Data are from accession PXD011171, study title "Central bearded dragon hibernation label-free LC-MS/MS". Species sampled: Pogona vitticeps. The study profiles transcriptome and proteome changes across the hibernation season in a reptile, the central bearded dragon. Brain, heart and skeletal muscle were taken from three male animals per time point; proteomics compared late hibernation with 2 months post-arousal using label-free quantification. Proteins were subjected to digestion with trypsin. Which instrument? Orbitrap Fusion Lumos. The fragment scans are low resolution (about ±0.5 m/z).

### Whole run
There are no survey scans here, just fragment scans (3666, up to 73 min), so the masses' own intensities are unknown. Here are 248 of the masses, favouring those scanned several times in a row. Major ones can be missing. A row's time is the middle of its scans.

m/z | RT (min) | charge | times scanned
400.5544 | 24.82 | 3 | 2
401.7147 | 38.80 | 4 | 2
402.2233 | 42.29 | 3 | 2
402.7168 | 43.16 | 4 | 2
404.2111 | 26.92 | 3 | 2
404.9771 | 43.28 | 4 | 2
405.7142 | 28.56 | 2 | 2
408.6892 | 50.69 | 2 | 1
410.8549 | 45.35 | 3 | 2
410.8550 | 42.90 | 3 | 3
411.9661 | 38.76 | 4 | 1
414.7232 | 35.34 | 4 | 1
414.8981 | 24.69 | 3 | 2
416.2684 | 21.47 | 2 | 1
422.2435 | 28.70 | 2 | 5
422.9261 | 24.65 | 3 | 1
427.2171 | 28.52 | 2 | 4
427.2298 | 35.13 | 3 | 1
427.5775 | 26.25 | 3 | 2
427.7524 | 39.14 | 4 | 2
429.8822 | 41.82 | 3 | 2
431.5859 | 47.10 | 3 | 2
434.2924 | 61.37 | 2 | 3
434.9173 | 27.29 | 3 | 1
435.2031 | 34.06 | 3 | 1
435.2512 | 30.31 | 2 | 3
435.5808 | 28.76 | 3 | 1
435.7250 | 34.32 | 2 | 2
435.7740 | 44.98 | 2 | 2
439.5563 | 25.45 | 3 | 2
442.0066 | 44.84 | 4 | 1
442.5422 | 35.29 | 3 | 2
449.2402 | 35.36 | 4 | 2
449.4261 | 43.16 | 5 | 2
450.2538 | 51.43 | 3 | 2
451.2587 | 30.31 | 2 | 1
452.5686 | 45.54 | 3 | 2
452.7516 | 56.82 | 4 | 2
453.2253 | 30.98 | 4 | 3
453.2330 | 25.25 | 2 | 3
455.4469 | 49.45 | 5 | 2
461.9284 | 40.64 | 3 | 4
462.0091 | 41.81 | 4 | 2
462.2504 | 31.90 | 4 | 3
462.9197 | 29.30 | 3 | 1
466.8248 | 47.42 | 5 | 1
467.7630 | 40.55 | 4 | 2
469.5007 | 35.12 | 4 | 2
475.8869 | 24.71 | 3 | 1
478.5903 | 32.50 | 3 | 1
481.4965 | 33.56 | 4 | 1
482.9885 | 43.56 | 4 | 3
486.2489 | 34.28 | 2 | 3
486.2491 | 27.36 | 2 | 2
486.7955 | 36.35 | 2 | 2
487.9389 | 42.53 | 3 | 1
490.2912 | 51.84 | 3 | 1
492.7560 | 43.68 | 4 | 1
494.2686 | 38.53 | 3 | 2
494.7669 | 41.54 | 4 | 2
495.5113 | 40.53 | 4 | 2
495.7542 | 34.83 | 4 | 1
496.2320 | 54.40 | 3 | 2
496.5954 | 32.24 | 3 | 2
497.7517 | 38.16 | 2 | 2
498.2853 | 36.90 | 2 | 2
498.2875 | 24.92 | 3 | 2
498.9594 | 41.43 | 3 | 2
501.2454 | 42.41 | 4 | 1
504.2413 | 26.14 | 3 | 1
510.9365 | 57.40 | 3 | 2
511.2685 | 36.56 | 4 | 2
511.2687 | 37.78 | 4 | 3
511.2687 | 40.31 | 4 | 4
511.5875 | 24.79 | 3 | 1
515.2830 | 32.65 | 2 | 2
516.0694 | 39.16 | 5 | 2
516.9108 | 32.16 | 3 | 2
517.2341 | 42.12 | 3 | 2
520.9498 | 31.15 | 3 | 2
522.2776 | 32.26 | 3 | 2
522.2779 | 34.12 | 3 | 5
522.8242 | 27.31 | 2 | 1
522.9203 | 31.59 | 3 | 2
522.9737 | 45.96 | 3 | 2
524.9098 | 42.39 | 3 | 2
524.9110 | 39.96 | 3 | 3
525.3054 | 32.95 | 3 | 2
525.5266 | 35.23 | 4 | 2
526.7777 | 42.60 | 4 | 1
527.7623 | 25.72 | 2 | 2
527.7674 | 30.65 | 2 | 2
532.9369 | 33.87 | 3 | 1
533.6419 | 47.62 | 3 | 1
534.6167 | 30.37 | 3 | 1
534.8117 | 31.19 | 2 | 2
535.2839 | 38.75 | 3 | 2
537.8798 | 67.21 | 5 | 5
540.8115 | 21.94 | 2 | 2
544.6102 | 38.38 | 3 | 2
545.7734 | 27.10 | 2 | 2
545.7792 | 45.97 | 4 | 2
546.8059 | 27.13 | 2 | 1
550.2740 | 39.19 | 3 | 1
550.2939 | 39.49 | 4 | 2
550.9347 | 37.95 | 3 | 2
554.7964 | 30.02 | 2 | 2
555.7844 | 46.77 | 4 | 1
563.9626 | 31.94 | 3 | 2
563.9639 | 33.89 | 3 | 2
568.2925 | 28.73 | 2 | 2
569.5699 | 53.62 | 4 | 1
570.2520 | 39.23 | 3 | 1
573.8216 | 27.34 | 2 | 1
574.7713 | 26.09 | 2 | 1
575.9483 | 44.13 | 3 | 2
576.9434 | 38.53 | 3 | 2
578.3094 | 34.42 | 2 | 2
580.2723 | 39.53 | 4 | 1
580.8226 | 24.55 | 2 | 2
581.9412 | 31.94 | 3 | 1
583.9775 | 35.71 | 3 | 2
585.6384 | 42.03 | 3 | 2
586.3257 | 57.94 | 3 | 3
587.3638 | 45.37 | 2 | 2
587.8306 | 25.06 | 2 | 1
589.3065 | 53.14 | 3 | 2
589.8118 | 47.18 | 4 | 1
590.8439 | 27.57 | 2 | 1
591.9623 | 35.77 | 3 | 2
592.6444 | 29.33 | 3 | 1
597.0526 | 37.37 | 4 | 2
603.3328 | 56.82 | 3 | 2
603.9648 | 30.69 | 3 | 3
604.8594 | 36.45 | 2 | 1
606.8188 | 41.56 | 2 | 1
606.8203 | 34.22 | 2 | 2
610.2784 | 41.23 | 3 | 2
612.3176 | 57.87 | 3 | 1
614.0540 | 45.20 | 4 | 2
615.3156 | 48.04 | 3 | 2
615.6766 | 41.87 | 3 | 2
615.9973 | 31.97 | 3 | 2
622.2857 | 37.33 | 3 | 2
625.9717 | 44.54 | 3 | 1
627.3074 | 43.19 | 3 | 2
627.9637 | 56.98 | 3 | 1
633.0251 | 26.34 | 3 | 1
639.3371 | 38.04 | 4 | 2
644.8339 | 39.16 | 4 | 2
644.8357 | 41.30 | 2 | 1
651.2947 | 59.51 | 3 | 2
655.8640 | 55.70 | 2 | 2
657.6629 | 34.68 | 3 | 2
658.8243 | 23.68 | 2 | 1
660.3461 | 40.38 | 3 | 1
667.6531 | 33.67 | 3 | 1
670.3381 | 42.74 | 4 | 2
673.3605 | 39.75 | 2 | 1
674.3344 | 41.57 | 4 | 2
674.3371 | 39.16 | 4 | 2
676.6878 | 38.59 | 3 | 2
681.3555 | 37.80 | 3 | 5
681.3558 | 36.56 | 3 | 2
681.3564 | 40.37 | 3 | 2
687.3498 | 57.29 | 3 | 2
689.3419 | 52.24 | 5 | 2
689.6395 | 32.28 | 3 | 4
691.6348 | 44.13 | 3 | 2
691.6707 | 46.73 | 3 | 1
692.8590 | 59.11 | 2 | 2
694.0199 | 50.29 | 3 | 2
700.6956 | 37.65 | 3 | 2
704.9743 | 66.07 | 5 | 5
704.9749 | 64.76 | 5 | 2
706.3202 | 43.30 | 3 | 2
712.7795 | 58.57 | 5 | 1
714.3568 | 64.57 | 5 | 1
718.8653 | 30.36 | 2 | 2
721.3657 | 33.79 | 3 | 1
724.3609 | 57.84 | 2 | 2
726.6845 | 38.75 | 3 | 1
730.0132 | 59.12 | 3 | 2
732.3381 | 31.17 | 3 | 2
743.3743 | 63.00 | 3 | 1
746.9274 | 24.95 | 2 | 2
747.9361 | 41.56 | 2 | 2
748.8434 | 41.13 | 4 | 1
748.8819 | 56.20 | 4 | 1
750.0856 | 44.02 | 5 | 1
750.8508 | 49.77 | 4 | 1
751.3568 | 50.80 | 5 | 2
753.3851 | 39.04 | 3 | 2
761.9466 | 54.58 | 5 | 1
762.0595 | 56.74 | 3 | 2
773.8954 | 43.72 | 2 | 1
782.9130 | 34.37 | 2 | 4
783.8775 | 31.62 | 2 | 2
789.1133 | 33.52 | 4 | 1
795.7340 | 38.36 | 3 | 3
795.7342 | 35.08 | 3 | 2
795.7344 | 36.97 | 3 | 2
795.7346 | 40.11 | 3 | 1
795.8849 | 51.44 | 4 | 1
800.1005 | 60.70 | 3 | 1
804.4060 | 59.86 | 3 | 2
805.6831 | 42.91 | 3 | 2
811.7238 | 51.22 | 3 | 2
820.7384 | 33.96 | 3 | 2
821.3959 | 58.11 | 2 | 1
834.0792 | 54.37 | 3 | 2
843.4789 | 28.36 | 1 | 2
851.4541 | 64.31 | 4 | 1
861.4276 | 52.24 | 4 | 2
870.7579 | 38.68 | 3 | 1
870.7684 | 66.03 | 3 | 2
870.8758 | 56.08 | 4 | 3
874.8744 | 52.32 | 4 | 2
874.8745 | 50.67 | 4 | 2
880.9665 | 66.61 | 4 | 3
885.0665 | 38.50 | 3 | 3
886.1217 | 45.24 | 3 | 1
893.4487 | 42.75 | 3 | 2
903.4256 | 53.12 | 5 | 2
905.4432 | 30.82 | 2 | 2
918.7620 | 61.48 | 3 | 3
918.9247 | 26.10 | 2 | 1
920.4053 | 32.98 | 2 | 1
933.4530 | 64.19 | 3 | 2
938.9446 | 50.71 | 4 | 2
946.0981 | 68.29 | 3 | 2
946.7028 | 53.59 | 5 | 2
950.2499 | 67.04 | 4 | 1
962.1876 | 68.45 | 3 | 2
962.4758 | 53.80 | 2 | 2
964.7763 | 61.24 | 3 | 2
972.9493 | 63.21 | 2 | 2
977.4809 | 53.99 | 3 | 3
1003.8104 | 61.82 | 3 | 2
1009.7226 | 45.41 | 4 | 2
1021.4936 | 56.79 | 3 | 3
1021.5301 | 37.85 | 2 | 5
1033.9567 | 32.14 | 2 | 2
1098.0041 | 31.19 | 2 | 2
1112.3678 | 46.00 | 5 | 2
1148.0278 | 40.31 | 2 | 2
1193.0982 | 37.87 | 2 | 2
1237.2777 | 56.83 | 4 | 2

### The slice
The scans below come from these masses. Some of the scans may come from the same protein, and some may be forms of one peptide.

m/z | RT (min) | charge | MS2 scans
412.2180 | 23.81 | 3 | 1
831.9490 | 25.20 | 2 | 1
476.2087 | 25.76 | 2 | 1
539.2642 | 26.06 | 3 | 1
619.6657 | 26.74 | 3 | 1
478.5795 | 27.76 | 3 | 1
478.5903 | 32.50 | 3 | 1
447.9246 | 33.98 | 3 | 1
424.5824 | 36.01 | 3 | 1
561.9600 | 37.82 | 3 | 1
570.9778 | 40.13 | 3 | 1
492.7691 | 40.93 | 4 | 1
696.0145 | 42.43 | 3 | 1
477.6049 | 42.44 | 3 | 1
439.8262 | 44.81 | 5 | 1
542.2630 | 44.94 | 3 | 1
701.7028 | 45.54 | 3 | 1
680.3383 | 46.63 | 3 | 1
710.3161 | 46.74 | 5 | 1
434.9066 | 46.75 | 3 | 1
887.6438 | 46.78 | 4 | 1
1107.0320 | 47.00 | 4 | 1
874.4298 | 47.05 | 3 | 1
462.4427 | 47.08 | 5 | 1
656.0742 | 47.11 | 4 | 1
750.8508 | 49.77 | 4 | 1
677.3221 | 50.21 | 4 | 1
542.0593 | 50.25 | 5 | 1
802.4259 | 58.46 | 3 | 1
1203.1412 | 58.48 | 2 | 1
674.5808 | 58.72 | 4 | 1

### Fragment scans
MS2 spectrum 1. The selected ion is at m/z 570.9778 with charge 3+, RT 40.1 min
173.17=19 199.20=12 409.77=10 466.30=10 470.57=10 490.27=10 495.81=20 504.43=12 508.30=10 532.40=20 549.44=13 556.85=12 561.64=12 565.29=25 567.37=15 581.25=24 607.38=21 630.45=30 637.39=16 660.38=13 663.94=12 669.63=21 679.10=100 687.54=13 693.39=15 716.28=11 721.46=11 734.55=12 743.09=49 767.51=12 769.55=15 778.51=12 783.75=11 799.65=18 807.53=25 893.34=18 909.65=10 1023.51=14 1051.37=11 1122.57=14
Explained peaks: y4 (508.30) | y5 +E (637.39) | y8 +EEK (1023.51) | y9 +V (1122.57) | y10(2+) +H (630.45) | y11(2+) +P (679.10) | y12(2+) +K (743.09) | y12(3+) (495.81) | y13(2+) +L (799.65) | a2 (199.20) | precursor-18(3+) (565.29)
Candidate peptides: {"LLKPHVEEKEEGFR": "99%"}
From: Microtubule-associated protein 1A isoform X1 (MAP1A, A0ABM5EWX5)

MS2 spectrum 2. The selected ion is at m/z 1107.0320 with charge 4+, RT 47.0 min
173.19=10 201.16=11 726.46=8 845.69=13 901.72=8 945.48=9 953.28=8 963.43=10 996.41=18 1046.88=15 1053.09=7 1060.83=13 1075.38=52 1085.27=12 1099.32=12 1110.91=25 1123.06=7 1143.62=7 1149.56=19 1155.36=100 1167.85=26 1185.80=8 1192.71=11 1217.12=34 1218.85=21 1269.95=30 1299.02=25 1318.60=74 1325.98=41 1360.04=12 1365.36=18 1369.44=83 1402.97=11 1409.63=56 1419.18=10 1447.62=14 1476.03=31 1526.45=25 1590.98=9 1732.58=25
Explained peaks: -
Candidate peptides: no reliable match

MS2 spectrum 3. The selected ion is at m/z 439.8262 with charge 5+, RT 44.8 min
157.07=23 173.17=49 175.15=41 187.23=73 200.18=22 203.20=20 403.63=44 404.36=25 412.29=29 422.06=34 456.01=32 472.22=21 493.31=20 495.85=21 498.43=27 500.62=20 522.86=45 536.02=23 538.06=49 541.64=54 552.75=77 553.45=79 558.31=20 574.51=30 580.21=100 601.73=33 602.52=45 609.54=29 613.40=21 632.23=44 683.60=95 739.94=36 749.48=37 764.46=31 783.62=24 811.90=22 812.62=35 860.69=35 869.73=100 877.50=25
Explained peaks: y1 +R (175.15) | y7(2+) (472.22) | y8(2+) +M (538.06) | y9(2+) +K (601.73) | y10(2+) +Y (683.60) | y10(3+) (456.01) | y11(2+) +L (739.94) | y12(2+) +S (783.62) | y12(3+) (522.86) | y13(2+) +G (811.90) | y13(3+) (541.64) | y14(2+) +D (869.73) | y14(3+) (580.21) | y16(3+) +GV (632.23) | b2 +TT (203.20) | y1-18 (157.07)
Candidate peptides: {"TTVGVDGSLYKMHPQYSRR": "99%"}
From: hexokinase (LOC110086784, A0A6J0UWE8)

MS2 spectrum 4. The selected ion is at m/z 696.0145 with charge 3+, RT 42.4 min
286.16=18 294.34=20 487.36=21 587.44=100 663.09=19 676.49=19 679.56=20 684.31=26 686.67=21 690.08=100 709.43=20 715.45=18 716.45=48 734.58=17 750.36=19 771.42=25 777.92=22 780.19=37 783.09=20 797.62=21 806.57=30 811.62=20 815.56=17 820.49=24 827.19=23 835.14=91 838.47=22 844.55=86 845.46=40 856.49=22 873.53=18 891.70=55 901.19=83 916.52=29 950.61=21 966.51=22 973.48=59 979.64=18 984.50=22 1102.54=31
Explained peaks: y6 (587.44) | y6(2+) (294.34) | y7 +E (716.45) | y8 +E (845.46) | y9 +A (916.52) | y10 +G (973.48) | y10(2+) (487.36) | y11 +E (1102.54) | y15(2+) (780.19) | y16(2+) +E (844.55) | y17(2+) +L (901.19) | y18(2+) +V (950.61) | b3 +EGV (286.16) | b8 (856.49) | b9 +Q (984.50) | b14(2+) (750.36) | b7-18 (709.43) | b8-18 (838.47) | b9-18 (966.51) | precursor-18(3+) (690.08)
Candidate peptides: {"EGVLEKAEQEGAEEPSGKAK": "99%"}
From: Microtubule-associated protein 1A isoform X1 (MAP1A, A0ABM5EWX5)

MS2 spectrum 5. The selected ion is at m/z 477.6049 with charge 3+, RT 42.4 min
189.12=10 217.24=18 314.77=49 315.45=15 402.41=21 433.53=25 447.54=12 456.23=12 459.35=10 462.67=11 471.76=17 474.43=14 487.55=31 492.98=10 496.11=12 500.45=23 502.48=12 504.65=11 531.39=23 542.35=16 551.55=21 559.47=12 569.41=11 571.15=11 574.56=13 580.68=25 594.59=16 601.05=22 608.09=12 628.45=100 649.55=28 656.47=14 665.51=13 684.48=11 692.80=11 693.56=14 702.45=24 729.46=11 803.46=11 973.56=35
Explained peaks: y4 (531.39) | y5 +P (628.45) | y5(2+) (314.77) | y6 +T (729.46) | y8 +PF (973.56) | y8(2+) (487.55) | y9(2+) +K (551.55) | y10(2+) +L (608.09) | y11(2+) +D (665.51) | b2 +TD (217.24) | b6 (702.45) | b7 +T (803.46) | y11-18(2+) (656.47) | b6-18 (684.48) | a2 (189.12) | y3 or b7(2+) (402.41) | precursor-18(3+) (471.76)
Candidate peptides: {"TDLKPFTPEVRK": "99%"}
From: Microtubule-associated protein 1A isoform X1 (MAP1A, A0ABM5EWX5)

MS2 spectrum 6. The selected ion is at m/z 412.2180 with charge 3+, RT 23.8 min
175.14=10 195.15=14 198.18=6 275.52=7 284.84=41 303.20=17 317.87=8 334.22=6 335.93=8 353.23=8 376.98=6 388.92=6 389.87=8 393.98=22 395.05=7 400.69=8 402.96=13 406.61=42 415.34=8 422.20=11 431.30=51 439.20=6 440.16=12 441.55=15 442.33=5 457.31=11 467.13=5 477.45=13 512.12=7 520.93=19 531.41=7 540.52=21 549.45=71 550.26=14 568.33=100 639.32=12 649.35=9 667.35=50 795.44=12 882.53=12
Explained peaks: y1 +R (175.14) | y2 +Q (303.20) | y3 +K (431.30) | y4 +H (568.33) | y6 +QV (795.44) | y7 +S (882.53) | y8(2+) +A (477.45) | y9(2+) +S (520.93) | y10(2+) +G (549.45) | b2 +HG (195.15) | b4 +SA (353.23) | b5 +S (440.16) | b6(2+) +Q (284.84) | b8(2+) +VH (402.96) | y10-18(2+) (540.52) | b5-18 (422.20) | b7-18 (649.35) | b7 or y5 (667.35) | precursor-18(3+) (406.61)
Candidate peptides: {"HGSASQVHKQR": "99%"}
From: Neurofibromin isoform X1 (NF1, A0ABM5EN50)

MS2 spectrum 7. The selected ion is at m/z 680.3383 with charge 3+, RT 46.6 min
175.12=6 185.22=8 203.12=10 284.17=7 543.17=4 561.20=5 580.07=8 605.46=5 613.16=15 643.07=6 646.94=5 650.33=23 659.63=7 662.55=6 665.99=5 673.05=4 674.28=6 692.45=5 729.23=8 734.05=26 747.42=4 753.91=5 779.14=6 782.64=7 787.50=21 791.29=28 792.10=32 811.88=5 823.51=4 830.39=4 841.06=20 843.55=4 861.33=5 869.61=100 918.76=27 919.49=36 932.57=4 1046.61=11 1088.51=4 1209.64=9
Against scan 3, the neutral mass is about 156.10 Da lighter. The peaks in common include that scan's b2. Moved by the same mass, divided by the ion's charge: that scan's y10(2+) to 605.46 (y9(2+) here), y13(2+) to 734.05 (y12(2+) here), y14(2+) to 791.29 (y13(2+) here), y16(3+) to 580.07 (y15(3+) here).
Explained peaks: y5 (650.33) | y6 +H (787.50) | y8 +KM (1046.61) | y9 +Y (1209.64) | y9(2+) (605.46) | y12(2+) +GSL (734.05) | y13(2+) +D (791.29) | y14(2+) +V (841.06) | y15(2+) +G (869.61) | y15(3+) (580.07) | y16(2+) +V (918.76) | y16(3+) (613.16) | b2 +TT (203.12) | b9 (830.39) | b2-18 (185.22) | b3-18 (284.17)
Candidate peptides: {"TTVGVDGSLYKMHPQYSR": "99%"}
From: hexokinase (LOC110086784, A0A6J0UWE8)

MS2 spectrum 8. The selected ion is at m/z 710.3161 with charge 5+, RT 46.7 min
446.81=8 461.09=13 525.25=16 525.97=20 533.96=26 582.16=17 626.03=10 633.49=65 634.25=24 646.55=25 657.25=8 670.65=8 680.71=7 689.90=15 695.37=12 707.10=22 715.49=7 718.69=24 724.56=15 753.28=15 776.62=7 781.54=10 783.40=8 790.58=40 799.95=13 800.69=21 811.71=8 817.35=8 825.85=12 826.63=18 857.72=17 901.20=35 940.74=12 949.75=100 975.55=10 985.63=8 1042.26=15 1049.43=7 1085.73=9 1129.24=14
Explained peaks: y9(2+) (626.03) | y12(2+) +YGQ (799.95) | y14(2+) +SD (901.20) | y16(3+) +AP (657.25) | y18(2+) +GG (1042.26) | y18(3+) (695.37) | y20(2+) +SS (1129.24) | b8 (783.40) | b10 +HE (1049.43) | b10(2+) (525.25) | b12(2+) +LE (646.55) | b16(2+) (790.58) | b17(2+) +A (825.85) | b16-18(2+) (781.54) | b13(2+) or y10(2+) (689.90) | b27(3+) or y15(2+) (949.75) | y7 or b20(2+) (975.55) | y19(2+) or b22(2+) (1085.73) | precursor-18(5+) (707.10)
Candidate peptides: {"AEDHGDASHELESSGGAPSDYGQKFLC(cam)DRQQR": "99%"}
From: Microtubule-associated protein 1A isoform X1 (MAP1A, A0ABM5EWX5)

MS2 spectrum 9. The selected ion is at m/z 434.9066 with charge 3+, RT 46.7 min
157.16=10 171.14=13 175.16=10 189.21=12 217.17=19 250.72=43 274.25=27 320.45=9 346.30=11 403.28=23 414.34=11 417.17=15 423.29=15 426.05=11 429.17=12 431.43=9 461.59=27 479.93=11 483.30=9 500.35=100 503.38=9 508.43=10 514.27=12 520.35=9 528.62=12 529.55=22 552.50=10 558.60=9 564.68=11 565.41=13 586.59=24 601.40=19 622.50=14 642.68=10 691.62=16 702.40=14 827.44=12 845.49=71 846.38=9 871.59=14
Compared with scan 5, this peptide measures about 128.09 Da lighter. The peaks in common include scan 5's b2 and b6. Moved by the same mass, divided by the ion's charge: that scan's y4 to 403.28 (y3 here), y5 to 500.35 (y4 here), y5(2+) to 250.72 (y4(2+) here), y8 to 845.49 (y7 here), y8(2+) to 423.29 (y7(2+) here).
Explained peaks: y1 +R (175.16) | y2 +V (274.25) | y3 +E (403.28) | y4 +P (500.35) | y4(2+) (250.72) | y7 +PFT (845.49) | y7(2+) (423.29) | b2 +TD (217.17) | b6 (702.40) | y1-18 (157.16) | y4-17 (483.30) | a2 (189.21) | y5 or y10(2+) (601.40) | precursor-18(3+) (429.17) | y7 13C (846.38)
Candidate peptides: {"TDLKPFTPEVR": "99%"}
From: Microtubule-associated protein 1A isoform X1 (MAP1A, A0ABM5EWX5)

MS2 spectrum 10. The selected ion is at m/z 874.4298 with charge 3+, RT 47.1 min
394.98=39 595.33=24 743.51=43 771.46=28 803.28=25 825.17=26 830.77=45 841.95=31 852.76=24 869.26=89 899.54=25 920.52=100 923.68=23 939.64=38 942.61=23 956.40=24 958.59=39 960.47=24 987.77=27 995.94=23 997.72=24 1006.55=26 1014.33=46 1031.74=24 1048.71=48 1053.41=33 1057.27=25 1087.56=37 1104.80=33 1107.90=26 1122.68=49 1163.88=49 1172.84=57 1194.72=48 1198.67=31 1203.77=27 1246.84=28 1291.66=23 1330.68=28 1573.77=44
Explained peaks: y5 (595.33) | y8 +PLD (920.52) | y11 +NEK (1291.66) | y18(2+) (1053.41) | y20(2+) +YQ (1198.67) | b6 (743.51) | b8 +SQ (958.59) | b9 +E (1087.56) | b11 +NE (1330.68) | b13 +NE (1573.77) | b16(2+) +KPL (956.40) | b17(2+) +D (1014.33) | b20(2+) +SET (1172.84) | b21(3+) +K (825.17) | y9 or b18-18(2+) (1048.71)
Candidate peptides: {"KPYQLISQENENEKPLDSETKM": "99%"}
From: Amino acid transporter (SLC1A3, A0A6J0TUR8)

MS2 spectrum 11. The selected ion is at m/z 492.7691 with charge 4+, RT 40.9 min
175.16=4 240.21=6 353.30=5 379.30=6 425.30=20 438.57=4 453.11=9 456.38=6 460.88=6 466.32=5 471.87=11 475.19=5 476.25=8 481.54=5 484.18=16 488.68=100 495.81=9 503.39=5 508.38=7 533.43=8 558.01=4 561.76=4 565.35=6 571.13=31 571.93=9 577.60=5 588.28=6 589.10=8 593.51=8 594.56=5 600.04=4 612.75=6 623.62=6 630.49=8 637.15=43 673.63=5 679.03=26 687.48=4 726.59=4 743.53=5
Against scan 1, this peptide measures about 257.14 Da heavier. The peaks in common include scan 1's y4, y5, y10(2+), y11(2+) and y12(3+).
Explained peaks: y1 +R (175.16) | y3 +GF (379.30) | y4 +E (508.38) | y5 +E (637.15) | y9(2+) (561.76) | y10(2+) +H (630.49) | y11(2+) +P (679.03) | y11(3+) (453.11) | y12(3+) +K (495.81) | y14(3+) +LL (571.13) | b4 (484.18) | b2-18 (240.21) | precursor-18(4+) (488.68)
Candidate peptides: {"EKLLKPHVEEKEEGFR": "99%"}
From: Microtubule-associated protein 1A isoform X1 (MAP1A, A0ABM5EWX5)

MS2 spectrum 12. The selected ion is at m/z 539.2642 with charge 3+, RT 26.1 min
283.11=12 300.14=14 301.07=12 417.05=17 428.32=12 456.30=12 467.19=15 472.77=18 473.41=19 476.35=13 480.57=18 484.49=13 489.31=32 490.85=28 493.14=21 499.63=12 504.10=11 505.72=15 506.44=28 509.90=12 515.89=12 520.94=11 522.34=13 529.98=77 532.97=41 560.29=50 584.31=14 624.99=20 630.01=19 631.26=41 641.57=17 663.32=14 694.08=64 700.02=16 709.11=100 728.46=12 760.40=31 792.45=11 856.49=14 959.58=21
Explained peaks: y4 (489.31) | y5 +A (560.29) | y6 +A (631.26) | y7 +E (760.40) | y14(2+) (709.11) | b5 (456.30) | b6 +Q (584.31) | b8 +GS (728.46) | b9 +Q (856.49) | b10(2+) +E (493.14) | y14-18(2+) (700.02) | b10-18(2+) (484.49) | a5 (428.32)
Candidate peptides: {"KAGQAQGSQEAAGEQR": "99%"}
From: Microtubule-associated protein 1A isoform X1 (MAP1A, A0ABM5EWX5)

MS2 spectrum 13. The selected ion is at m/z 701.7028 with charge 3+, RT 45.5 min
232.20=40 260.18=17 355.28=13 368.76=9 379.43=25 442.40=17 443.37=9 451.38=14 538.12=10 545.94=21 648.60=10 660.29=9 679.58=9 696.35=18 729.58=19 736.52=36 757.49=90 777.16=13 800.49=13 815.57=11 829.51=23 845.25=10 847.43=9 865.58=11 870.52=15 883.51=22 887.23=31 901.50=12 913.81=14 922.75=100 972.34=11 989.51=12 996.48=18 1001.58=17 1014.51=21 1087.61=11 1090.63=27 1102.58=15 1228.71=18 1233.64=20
Explained peaks: y6 (660.29) | y7 +P (757.49) | y7(2+) (379.43) | y8 +I (870.52) | y9 +M (1001.58) | y12 +GGI (1228.71) | y14(2+) +TK (729.58) | y16(2+) +TV (829.51) | y17(2+) +D (887.23) | y18(2+) +A (922.75) | y19(2+) +V (972.34) | y19(3+) (648.60) | b2 +C(cam)V (260.18) | b10 (989.51) | b11 +I (1102.58) | b12 +M (1233.64) | a2 (232.20) | a8 (847.43)
Candidate peptides: {"C(cam)VADTVTKGGIMIPEKAQGK": "99%"}
From: 10 kDa heat shock protein, mitochondrial (HSPE1, A0A6J0TQY0)

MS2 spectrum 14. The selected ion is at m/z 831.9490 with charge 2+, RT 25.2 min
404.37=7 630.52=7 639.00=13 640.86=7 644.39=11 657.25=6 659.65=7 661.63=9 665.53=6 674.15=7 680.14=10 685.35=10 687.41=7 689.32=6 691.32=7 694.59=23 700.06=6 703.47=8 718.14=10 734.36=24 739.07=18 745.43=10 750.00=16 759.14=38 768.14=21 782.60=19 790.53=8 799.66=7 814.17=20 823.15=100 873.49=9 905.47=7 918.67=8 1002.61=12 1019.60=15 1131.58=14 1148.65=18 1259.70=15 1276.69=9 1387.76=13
Explained peaks: y6 (790.53) | y7 +K (918.67) | y8 +T (1019.60) | y11 +VSA (1276.69) | y11(2+) (639.00) | y12(2+) +E (703.47) | y13(2+) +E (768.14) | b6 (644.39) | b7 +T (745.43) | b8 +K (873.49) | y8-17 (1002.61) | y11-17 (1259.70) | y12-18 (1387.76) | y12-18(2+) (694.59) | y13-18(2+) (759.14) | precursor-18(2+) (823.15)
Candidate peptides: {"QEEVSATKIQRAFR": "90%"}
From: Sodium channel protein (SCN4A, A0A6J0U1E1)

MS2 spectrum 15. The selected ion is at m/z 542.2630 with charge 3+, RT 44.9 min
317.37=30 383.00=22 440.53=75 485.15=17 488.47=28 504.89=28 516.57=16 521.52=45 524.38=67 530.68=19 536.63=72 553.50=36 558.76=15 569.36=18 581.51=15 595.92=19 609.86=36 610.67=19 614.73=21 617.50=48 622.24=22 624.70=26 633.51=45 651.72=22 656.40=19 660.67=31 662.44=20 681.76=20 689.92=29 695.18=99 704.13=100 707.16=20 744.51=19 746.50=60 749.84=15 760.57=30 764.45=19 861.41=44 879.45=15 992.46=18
Explained peaks: y4 (488.47) | y5 +E (617.50) | y6 +E (746.50) | y7 +D (861.41) | y8 +M (992.46) | y10(2+) +PE (609.86) | y12(2+) +RL (744.51) | b5 (633.51) | b5(2+) (317.37) | b6 +M (764.45) | b6(2+) (383.00) | b7 +D (879.45) | b7(2+) (440.53) | b8(2+) +E (504.89) | b9(2+) +E (569.36) | precursor-18(3+) (536.63)
Candidate peptides: {"HRLPEMDEEELAR": "99%"}
From: AP-3 complex subunit delta-1 (AP3D1, A0A6J0SJA0)

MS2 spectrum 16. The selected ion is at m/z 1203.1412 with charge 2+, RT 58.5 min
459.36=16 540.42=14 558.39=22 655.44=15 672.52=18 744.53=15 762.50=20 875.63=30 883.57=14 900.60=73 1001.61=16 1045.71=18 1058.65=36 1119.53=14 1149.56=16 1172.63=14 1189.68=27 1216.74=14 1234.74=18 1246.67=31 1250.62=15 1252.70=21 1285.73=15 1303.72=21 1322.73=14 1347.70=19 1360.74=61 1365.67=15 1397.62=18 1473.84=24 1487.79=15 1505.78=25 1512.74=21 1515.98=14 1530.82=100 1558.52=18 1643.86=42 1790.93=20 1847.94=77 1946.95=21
Explained peaks: y6 (672.52) | y8 +PM (900.60) | y9 +T (1001.61) | y10 +G (1058.65) | y11 +M (1189.68) | y12 +N (1303.72) | y13 +G (1360.74) | y14 +L (1473.84) | y15 +G (1530.82) | y16 +I (1643.86) | y17 +F (1790.93) | y18 +G (1847.94) | y19 +V (1946.95) | b5 (459.36) | b6 +V (558.39) | b8 +GF (762.50) | b9 +I (875.63) | b11 +GL (1045.71) | b13 +GN (1216.74) | b14 +M (1347.70) | b16 +GT (1505.78) | y6-17 (655.44) | y8-17 (883.57) | y11-17 (1172.63) | y12-18 (1285.73) | y15-18 (1512.74) | b6-18 (540.42) | b8-18 (744.53) | b16-18 (1487.79)
Candidate peptides: {"ASKTAVGFIGLGNMGTPMAQNLVK": "99%"}
From: 3-hydroxyisobutyrate dehydrogenase (HIBADH, A0A6J0SIQ6)

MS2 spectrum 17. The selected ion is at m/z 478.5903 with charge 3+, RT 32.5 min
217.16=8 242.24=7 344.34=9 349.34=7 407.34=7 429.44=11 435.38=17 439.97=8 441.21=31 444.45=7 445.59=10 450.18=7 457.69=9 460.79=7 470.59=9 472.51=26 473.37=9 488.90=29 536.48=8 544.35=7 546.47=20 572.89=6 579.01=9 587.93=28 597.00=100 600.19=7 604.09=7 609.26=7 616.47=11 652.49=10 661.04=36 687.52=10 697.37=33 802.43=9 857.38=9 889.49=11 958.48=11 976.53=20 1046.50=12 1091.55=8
Explained peaks: y5 (616.47) | y6 +A (687.52) | y6(2+) (344.34) | y7 +D (802.43) | y8 +S (889.49) | y8(2+) (445.59) | y9 +S (976.53) | y9(2+) (488.90) | y10 +D (1091.55) | y10(2+) (546.47) | y11(2+) +T (597.00) | y12(2+) +K (661.04) | b2 +IK (242.24) | b10(2+) (544.35) | y9-18 (958.48) | y11-18(2+) (587.93) | y12(3+) or b4-17 (441.21)
Candidate peptides: {"IKTDSSDALRAEK": "99%"}
From: Microtubule-associated protein 1A isoform X1 (MAP1A, A0ABM5EWX5)

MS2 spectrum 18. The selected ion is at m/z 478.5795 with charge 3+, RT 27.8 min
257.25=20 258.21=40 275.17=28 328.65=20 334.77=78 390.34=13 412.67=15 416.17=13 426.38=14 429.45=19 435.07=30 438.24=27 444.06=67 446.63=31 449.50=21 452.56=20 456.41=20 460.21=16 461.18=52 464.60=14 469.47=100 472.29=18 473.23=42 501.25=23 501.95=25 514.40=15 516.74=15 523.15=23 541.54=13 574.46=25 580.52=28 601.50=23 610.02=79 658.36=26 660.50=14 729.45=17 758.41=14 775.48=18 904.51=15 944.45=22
Explained peaks: y2 +QK (275.17) | y3 +D (390.34) | y4 +A (461.18) | y7 +NSL (775.48) | y8 +E (904.51) | y9(2+) +K (516.74) | y11(2+) +AD (610.02) | b10(2+) (523.15) | b11(2+) +D (580.52) | y5 or y10(2+) (574.46)
Candidate peptides: {"SKADKENSLADQK": "99%"}
From: Microtubule-associated protein 1A isoform X1 (MAP1A, A0ABM5EWX5)

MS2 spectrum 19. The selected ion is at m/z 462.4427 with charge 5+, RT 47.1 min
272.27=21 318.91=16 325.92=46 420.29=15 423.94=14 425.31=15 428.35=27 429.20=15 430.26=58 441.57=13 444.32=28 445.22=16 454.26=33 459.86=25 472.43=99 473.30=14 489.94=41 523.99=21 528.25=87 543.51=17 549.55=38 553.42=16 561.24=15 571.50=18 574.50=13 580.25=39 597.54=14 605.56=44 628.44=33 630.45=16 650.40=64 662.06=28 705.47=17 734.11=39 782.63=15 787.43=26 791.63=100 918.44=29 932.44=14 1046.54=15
Relative to scan 7, this peptide measures about 269.18 Da heavier. Shared peaks include that scan's y5, y6, y8, y9(2+), y12(2+), y13(2+) and y15(3+). Shifted by that mass: scan 7's b2 to 472.43 (b4 here).
Explained peaks: y3 +YSR (425.31) | y5 +PQ (650.40) | y5(2+) (325.92) | y6 +H (787.43) | y7 +M (918.44) | y7(2+) (459.86) | y8 +K (1046.54) | y8(2+) (523.99) | y9(2+) +Y (605.56) | y10(2+) +L (662.06) | y11(2+) +S (705.47) | y12(2+) +G (734.11) | y12(3+) (489.94) | y13(2+) +D (791.63) | y13(3+) (528.25) | y14(3+) +V (561.24) | y15(3+) +G (580.25) | b4 (472.43) | b5 +V (571.50) | b6 +G (628.44) | y13-18(2+) (782.63) | a4 (444.32) | y4 or b5-18 (553.42) | b4 13C (473.30)
Candidate peptides: {"LRTTVGVDGSLYKMHPQYSR": "99%"}
From: hexokinase (LOC110086784, A0A6J0UWE8)

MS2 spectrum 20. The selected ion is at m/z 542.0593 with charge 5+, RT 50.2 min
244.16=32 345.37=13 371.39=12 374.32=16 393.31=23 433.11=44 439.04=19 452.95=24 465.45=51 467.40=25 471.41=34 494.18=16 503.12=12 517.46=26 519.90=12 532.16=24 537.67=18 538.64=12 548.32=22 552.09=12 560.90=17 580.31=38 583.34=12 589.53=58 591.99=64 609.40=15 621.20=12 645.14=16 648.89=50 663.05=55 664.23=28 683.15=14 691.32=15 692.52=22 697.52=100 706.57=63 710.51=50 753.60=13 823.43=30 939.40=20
Explained peaks: y2 +PK (244.16) | y6 (710.51) | y7 +I (823.43) | y9(2+) +SQ (519.90) | y10(2+) +G (548.32) | y11(2+) +S (591.99) | b8(2+) (452.95) | b9(2+) +E (517.46) | b10(2+) +S (560.90) | b11(2+) +G (589.53) | b12(2+) +F (663.05) | b13(2+) +S (706.57) | b13(3+) (471.41) | b13-18(2+) (697.52)
Candidate peptides: {"HGGMRDLHESGFSLSGSQIDDHVPK": "99%"}
From: Dihydropyrimidinase-related protein 5 isoform X1 (DPYSL5, A0ABM5F8S4)

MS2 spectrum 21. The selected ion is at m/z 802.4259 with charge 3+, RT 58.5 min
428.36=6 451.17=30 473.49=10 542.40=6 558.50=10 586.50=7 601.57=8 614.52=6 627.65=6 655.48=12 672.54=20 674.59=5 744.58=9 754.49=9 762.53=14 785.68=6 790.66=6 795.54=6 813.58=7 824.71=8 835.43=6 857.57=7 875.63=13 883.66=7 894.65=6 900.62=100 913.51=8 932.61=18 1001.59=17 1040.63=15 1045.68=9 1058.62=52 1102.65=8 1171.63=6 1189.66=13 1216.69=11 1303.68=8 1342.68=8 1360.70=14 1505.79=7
The same neutral mass as scan 16, in a different charge state and at about the same time. The peaks in common include that scan's b16, y6, y8, y9, y10, y11, y12 and y13.
Explained peaks: y4 (473.49) | y5 +Q (601.57) | y6 +A (672.54) | y8 +PM (900.62) | y8(2+) (451.17) | y9 +T (1001.59) | y10 +G (1058.62) | y11 +M (1189.66) | y12 +N (1303.68) | y13 +G (1360.70) | b6 (558.50) | b8 +GF (762.53) | b9 +I (875.63) | b10 +G (932.61) | b11 +L (1045.68) | b12 +G (1102.65) | b13 +N (1216.69) | b14(2+) +M (674.59) | b16 +GT (1505.79) | y6-17 (655.48) | y8-17 (883.66) | y10-18 (1040.63) | y11-18 (1171.63) | y13-18 (1342.68) | y16-18(2+) (813.58) | b9-18 (857.57) | b8-18 or b16-18(2+) (744.58)
Candidate peptides: {"ASKTAVGFIGLGNMGTPMAQNLVK": "99%"}
From: 3-hydroxyisobutyrate dehydrogenase (HIBADH, A0A6J0SIQ6)

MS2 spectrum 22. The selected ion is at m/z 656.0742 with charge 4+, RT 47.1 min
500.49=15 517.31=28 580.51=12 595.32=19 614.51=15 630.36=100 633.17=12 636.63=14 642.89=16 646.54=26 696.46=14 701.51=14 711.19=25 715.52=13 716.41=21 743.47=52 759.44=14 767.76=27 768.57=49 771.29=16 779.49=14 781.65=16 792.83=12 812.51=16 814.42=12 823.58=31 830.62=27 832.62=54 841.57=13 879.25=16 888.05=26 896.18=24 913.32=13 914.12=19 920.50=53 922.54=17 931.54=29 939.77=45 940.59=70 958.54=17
The same neutral mass as scan 10, at another charge and at about the same time. Shared peaks include that scan's b6, b8, y5 and y8.
Explained peaks: y5 (595.32) | y8 +PLD (920.50) | y11(2+) +NEK (646.54) | y14(2+) +ENE (832.62) | y16(2+) +SQ (939.77) | b4 (517.31) | b5 +L (630.36) | b6 +I (743.47) | b8 +SQ (958.54) | b7-18 (812.51) | a6 (715.52) | y7 or y14-18(2+) (823.58)
Candidate peptides: {"KPYQLISQENENEKPLDSETKM": "99%"}
From: Amino acid transporter (SLC1A3, A0A6J0TUR8)

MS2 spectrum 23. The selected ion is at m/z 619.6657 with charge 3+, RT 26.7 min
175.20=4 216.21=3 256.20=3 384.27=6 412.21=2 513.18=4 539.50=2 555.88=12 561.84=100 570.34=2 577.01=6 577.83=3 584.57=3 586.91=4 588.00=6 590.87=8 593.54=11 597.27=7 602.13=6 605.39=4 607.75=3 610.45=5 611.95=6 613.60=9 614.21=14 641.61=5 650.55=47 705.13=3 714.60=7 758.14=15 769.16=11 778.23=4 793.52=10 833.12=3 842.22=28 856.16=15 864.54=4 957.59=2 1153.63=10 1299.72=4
Explained peaks: y9 (957.59) | y12(2+) +GST (602.13) | y13 +P (1299.72) | y13(2+) (650.55) | y14(2+) +K (714.60) | y15(2+) +S (758.14) | y16(2+) +A (793.52) | y17(2+) +P (842.22) | y17(3+) (561.84) | y18(3+) +S (590.87) | b2 +SS (175.20) | b18(2+) (856.16) | y17-18(2+) (833.12) | y17-18(3+) (555.88) | b5-18 (412.21) | b13-18(2+) (611.95) | precursor-18(3+) (613.60)
Candidate peptides: {"SSPASKPGSTPSRPSSAKK": "90%"}
From: Microtubule-associated protein RP/EB family member 2 (MAPRE2, A0A6J0TGE0)

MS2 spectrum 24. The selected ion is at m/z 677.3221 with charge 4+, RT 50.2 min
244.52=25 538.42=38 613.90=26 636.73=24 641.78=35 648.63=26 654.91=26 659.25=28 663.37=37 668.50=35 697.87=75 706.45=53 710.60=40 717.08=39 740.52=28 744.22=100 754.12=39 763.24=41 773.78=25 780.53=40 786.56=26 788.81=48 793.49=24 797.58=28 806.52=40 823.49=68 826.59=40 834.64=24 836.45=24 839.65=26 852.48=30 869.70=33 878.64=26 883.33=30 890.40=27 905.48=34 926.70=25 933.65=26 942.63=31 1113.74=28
Same neutral mass as scan 20, at another charge and at about the same time. Recurring here: that scan's b13(2+), y6 and y7.
Explained peaks: y6 (710.60) | y7 +I (823.49) | y12(2+) (648.63) | b13(2+) (706.45) | b14(2+) +L (763.24) | b15(2+) +S (806.52) | b16(2+) +G (834.64) | b17(2+) +S (878.64) | b18(2+) +Q (942.63) | b22(3+) (788.81) | b15-18(2+) (797.58) | b18-18(2+) or y8-18 (933.65)
Candidate peptides: {"HGGMRDLHESGFSLSGSQIDDHVPK": "90%"}
From: Dihydropyrimidinase-related protein 5 isoform X1 (DPYSL5, A0ABM5F8S4)

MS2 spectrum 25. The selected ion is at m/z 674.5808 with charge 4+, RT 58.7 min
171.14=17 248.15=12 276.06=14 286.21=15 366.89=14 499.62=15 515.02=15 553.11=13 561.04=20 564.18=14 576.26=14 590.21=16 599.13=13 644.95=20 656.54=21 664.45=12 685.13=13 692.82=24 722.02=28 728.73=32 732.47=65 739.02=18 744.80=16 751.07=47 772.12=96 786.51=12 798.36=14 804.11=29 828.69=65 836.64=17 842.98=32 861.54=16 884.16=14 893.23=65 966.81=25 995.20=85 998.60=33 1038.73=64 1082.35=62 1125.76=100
Explained peaks: y6 (732.47) | y6(2+) (366.89) | y7 +E (861.54) | y8 +H (998.60) | y9(2+) +K (564.18) | y11(2+) +LE (685.13) | y12(2+) +S (728.73) | y13(2+) +S (772.12) | y14(2+) +L (828.69) | y15(2+) +E (893.23) | y16(2+) +F (966.81) | y16(3+) (644.95) | y17(2+) +G (995.20) | y18(2+) +S (1038.73) | y18(3+) (692.82) | y19(2+) +S (1082.35) | y19(3+) (722.02) | y20(2+) +S (1125.76) | y20(3+) (751.07) | y21(3+) +C(cam) (804.11) | b2 +GL (171.14) | b3 +D (286.21) | b13(2+) (664.45) | y15-18(2+) (884.16)
Candidate peptides: {"GLDC(cam)SSSGFELSSLEKHEPSILFR": "99%"}
From: Microtubule-associated protein 1A isoform X1 (MAP1A, A0ABM5EWX5)

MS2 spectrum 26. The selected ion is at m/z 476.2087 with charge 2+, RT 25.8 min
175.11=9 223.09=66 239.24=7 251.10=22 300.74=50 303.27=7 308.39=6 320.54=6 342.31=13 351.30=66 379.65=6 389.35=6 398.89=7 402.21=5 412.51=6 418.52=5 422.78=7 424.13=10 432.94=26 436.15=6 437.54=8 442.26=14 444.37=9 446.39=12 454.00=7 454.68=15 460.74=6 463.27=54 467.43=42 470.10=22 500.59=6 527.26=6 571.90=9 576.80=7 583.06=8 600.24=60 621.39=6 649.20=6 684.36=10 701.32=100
Explained peaks: y1 +R (175.11) | y2 +Q (303.27) | y3 +C(cam) (463.27) | y4 +H (600.24) | y4(2+) (300.74) | y5 +T (701.32) | y5(2+) (351.30) | y6(2+) +Y (432.94) | b2 +SY (251.10) | b5 +THC(cam) (649.20) | y5-17 (684.36) | y5-18(2+) (342.31) | a2 (223.09) | precursor-18(2+) (467.43)
Candidate peptides: {"SYTHC(cam)QR": "95%"}
From: Leukocyte cell-derived chemotaxin 1 (CNMD, A0A6J0UGS7)

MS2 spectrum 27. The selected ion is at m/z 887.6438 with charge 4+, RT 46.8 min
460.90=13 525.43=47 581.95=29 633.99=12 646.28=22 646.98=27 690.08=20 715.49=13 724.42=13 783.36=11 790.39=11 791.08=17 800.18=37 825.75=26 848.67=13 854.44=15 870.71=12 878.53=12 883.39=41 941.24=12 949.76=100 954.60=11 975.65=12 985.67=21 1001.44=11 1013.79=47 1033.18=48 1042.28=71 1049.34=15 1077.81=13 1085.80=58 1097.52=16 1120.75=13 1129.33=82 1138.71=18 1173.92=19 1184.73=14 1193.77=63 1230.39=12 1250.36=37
Same neutral mass as scan 8, in a different charge state and at about the same time. Recurring here: scan 8's b10, b10(2+), b12(2+), b16(2+), b17(2+), y12(2+), y18(2+) and y20(2+).
Explained peaks: y12(2+) (800.18) | y18(2+) (1042.28) | y20(2+) +SS (1129.33) | y21(2+) +E (1193.77) | y22(2+) +L (1250.36) | b8 (783.36) | b9(2+) +H (460.90) | b10 +E (1049.34) | b10(2+) (525.43) | b11(2+) +L (581.95) | b12(2+) +E (646.28) | b16(2+) (790.39) | b17(2+) +A (825.75) | y21-18(2+) (1184.73) | y10(2+) or b13(2+) (690.08) | b27(3+) or y15(2+) (949.76) | b20(2+) or y7 (975.65) | y17(2+) or y27(3+) (1013.79) | y19(2+) or b22(2+) (1085.80) | precursor-18(4+) (883.39)
Candidate peptides: {"AEDHGDASHELESSGGAPSDYGQKFLC(cam)DRQQR": "90%"}
From: Microtubule-associated protein 1A isoform X1 (MAP1A, A0ABM5EWX5)

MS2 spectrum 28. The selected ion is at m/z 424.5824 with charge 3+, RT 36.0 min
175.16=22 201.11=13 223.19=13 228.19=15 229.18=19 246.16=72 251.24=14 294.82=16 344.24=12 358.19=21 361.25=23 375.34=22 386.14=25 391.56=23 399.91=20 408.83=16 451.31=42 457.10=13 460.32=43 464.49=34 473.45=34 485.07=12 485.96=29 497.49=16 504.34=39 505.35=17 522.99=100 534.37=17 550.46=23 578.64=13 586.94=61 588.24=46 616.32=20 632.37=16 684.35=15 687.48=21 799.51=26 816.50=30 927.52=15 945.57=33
Explained peaks: y1 +R (175.16) | y2 +A (246.16) | y3 +D (361.25) | y4 +V (460.32) | y5(2+) +K (294.82) | y6 +V (687.48) | y7 +E (816.50) | y7(2+) (408.83) | y8 +E (945.57) | y8(2+) (473.45) | y9(2+) +V (522.99) | y10(2+) +K (586.94) | b2 +VK (228.19) | b6 (684.35) | y7-17 (799.51) | y7-18(2+) (399.91) | y8-18 (927.52) | y8-18(2+) (464.49) | y6(2+) or y3-17 (344.24)
Candidate peptides: {"VKVEEVKVDAR": "99%"}
From: Nucleolar and coiled-body phosphoprotein 1 isoform X1 (NOLC1, A0A6J0TII6)

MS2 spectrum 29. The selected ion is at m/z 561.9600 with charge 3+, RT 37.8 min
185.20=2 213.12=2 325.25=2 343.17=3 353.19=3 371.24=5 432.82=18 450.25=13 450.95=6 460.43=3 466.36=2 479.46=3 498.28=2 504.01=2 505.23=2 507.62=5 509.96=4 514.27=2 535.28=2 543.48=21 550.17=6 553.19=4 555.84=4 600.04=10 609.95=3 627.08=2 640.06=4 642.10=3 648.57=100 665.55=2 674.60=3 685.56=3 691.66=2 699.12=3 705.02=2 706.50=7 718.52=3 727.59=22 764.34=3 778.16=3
Explained peaks: y8(2+) (450.25) | y10(2+) +AD (543.48) | y11(2+) +L (600.04) | y12(2+) +P (648.57) | y12(3+) (432.82) | y13(2+) +T (699.12) | y14(2+) +G (727.59) | y15(2+) +T (778.16) | b14(2+) (705.02) | b2-18 (213.12) | b4-18 (371.24)
Candidate peptides: {"ETGTPLADTPTRPATR": "99%"}
From: Dihydropyrimidinase-related protein 5 isoform X1 (DPYSL5, A0ABM5F8S4)

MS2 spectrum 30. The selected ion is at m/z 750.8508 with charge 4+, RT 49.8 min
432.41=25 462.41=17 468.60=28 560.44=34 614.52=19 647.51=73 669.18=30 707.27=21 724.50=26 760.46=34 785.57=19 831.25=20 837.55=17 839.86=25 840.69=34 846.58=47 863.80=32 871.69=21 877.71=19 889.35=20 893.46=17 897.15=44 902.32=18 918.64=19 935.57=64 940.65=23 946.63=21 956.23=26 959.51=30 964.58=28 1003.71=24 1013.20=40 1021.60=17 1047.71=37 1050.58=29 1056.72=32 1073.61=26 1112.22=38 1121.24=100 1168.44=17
Explained peaks: y4 (432.41) | y5 +Q (560.44) | y6 +S (647.51) | y7 +L (760.46) | y8 +E (889.35) | y18(2+) (964.58) | y19(2+) +N (1021.60) | b8 (846.58) | b9 +I (959.51) | b19(2+) (1013.20) | b20(2+) +S (1056.72) | b21(2+) +E (1121.24) | b22(3+) +L (785.57) | b18-18(2+) (946.63) | b20-18(2+) (1047.71) | b21-18(2+) (1112.22) | b10 or y10-18 (1073.61)
Candidate peptides: {"KGELSPSFINPSPHDSSEDSELSQAEGR": "90%"}
From: Microtubule-associated protein 1A isoform X1 (MAP1A, A0ABM5EWX5)

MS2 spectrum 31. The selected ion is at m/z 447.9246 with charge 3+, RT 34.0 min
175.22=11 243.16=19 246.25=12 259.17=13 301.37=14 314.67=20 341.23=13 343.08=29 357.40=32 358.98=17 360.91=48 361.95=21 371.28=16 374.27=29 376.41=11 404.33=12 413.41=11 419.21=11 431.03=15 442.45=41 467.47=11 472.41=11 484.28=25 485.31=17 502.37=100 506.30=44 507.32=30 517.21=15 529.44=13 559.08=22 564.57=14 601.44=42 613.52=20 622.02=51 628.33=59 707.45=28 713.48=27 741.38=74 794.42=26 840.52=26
Explained peaks: y1 +R (175.22) | y2 +A (246.25) | y3 +K (374.27) | y4 +Q (502.37) | y5 +V (601.44) | y5(2+) (301.37) | y9(2+) (564.57) | y10(2+) +D (622.02) | b5 (628.33) | b5(2+) (314.67) | b6 +L (741.38) | b7 +V (840.52) | b3 or b6(2+) (371.28)
Candidate peptides: {"VDREQLVQKAR": "99%"}
From: 14-3-3 protein gamma (YWHAG, A0A6J0UKS1)

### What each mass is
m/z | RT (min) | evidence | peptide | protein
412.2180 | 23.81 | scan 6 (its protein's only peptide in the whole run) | HGSASQVHKQR | NF1 (rests on one peptide)
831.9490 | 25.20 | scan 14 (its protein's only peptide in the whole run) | QEEVSATKIQRAFR | SCN4A (rests on one peptide)
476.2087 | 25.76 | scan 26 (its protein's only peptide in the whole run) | SYTHC(cam)QR | CNMD (rests on one peptide)
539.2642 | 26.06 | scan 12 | KAGQAQGSQEAAGEQR | MAP1A
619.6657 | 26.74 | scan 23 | SSPASKPGSTPSRPSSAKK | MAPRE2
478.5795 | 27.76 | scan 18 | SKADKENSLADQK | MAP1A
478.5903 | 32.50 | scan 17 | IKTDSSDALRAEK | MAP1A
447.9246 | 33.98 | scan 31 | VDREQLVQKAR | YWHAG
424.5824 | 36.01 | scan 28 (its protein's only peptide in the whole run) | VKVEEVKVDAR | NOLC1 (rests on one peptide)
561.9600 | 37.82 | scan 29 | ETGTPLADTPTRPATR | DPYSL5
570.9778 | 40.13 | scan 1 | LLKPHVEEKEEGFR | MAP1A
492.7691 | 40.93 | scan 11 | EKLLKPHVEEKEEGFR | MAP1A
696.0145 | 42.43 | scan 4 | EGVLEKAEQEGAEEPSGKAK | MAP1A
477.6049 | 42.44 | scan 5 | TDLKPFTPEVRK | MAP1A
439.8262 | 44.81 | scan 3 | TTVGVDGSLYKMHPQYSRR | hexokinase (A0A6J0UWE8)
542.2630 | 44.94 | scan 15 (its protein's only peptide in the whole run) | HRLPEMDEEELAR | AP3D1 (rests on one peptide)
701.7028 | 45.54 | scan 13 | C(cam)VADTVTKGGIMIPEKAQGK | HSPE1
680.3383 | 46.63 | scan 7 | TTVGVDGSLYKMHPQYSR | hexokinase (A0A6J0UWE8)
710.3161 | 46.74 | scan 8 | AEDHGDASHELESSGGAPSDYGQKFLC(cam)DRQQR | MAP1A
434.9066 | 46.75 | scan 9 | TDLKPFTPEVR | MAP1A
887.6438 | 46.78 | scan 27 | AEDHGDASHELESSGGAPSDYGQKFLC(cam)DRQQR | MAP1A
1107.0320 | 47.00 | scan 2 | no label | -
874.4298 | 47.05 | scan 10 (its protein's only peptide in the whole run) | KPYQLISQENENEKPLDSETKM | SLC1A3 (rests on one peptide)
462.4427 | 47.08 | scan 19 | LRTTVGVDGSLYKMHPQYSR | hexokinase (A0A6J0UWE8)
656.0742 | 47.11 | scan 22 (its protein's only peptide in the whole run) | KPYQLISQENENEKPLDSETKM | SLC1A3 (rests on one peptide)
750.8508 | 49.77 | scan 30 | KGELSPSFINPSPHDSSEDSELSQAEGR | MAP1A
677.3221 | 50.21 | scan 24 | HGGMRDLHESGFSLSGSQIDDHVPK | DPYSL5
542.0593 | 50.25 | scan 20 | HGGMRDLHESGFSLSGSQIDDHVPK | DPYSL5
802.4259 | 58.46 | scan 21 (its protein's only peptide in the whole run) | ASKTAVGFIGLGNMGTPMAQNLVK | HIBADH (rests on one peptide)
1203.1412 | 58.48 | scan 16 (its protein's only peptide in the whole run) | ASKTAVGFIGLGNMGTPMAQNLVK | HIBADH (rests on one peptide)
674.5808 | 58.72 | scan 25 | GLDC(cam)SSSGFELSSLEKHEPSILFR | MAP1A

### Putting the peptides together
- Scans 1, 4, 5, 8, 9, 11, 12, 17, 18, 25, 27 and 30: 11 peptides of Microtubule-associated protein 1A isoform X1 (MAP1A, A0ABM5EWX5). These scans cover residues 590-602, 673-684, 702-714, 721-736, 889-908, 2395-2418, 2692-2751 and 2932-2947 of its 3096 residues.
- Scans 3, 7 and 19: 3 peptides of hexokinase (LOC110086784, A0A6J0UWE8). These scans cover residues 406-426 of its 918 residues.
- Scans 20, 24 and 29: 2 peptides of Dihydropyrimidinase-related protein 5 isoform X1 (DPYSL5, A0ABM5F8S4). These scans cover residues 510-550 of its 568 residues.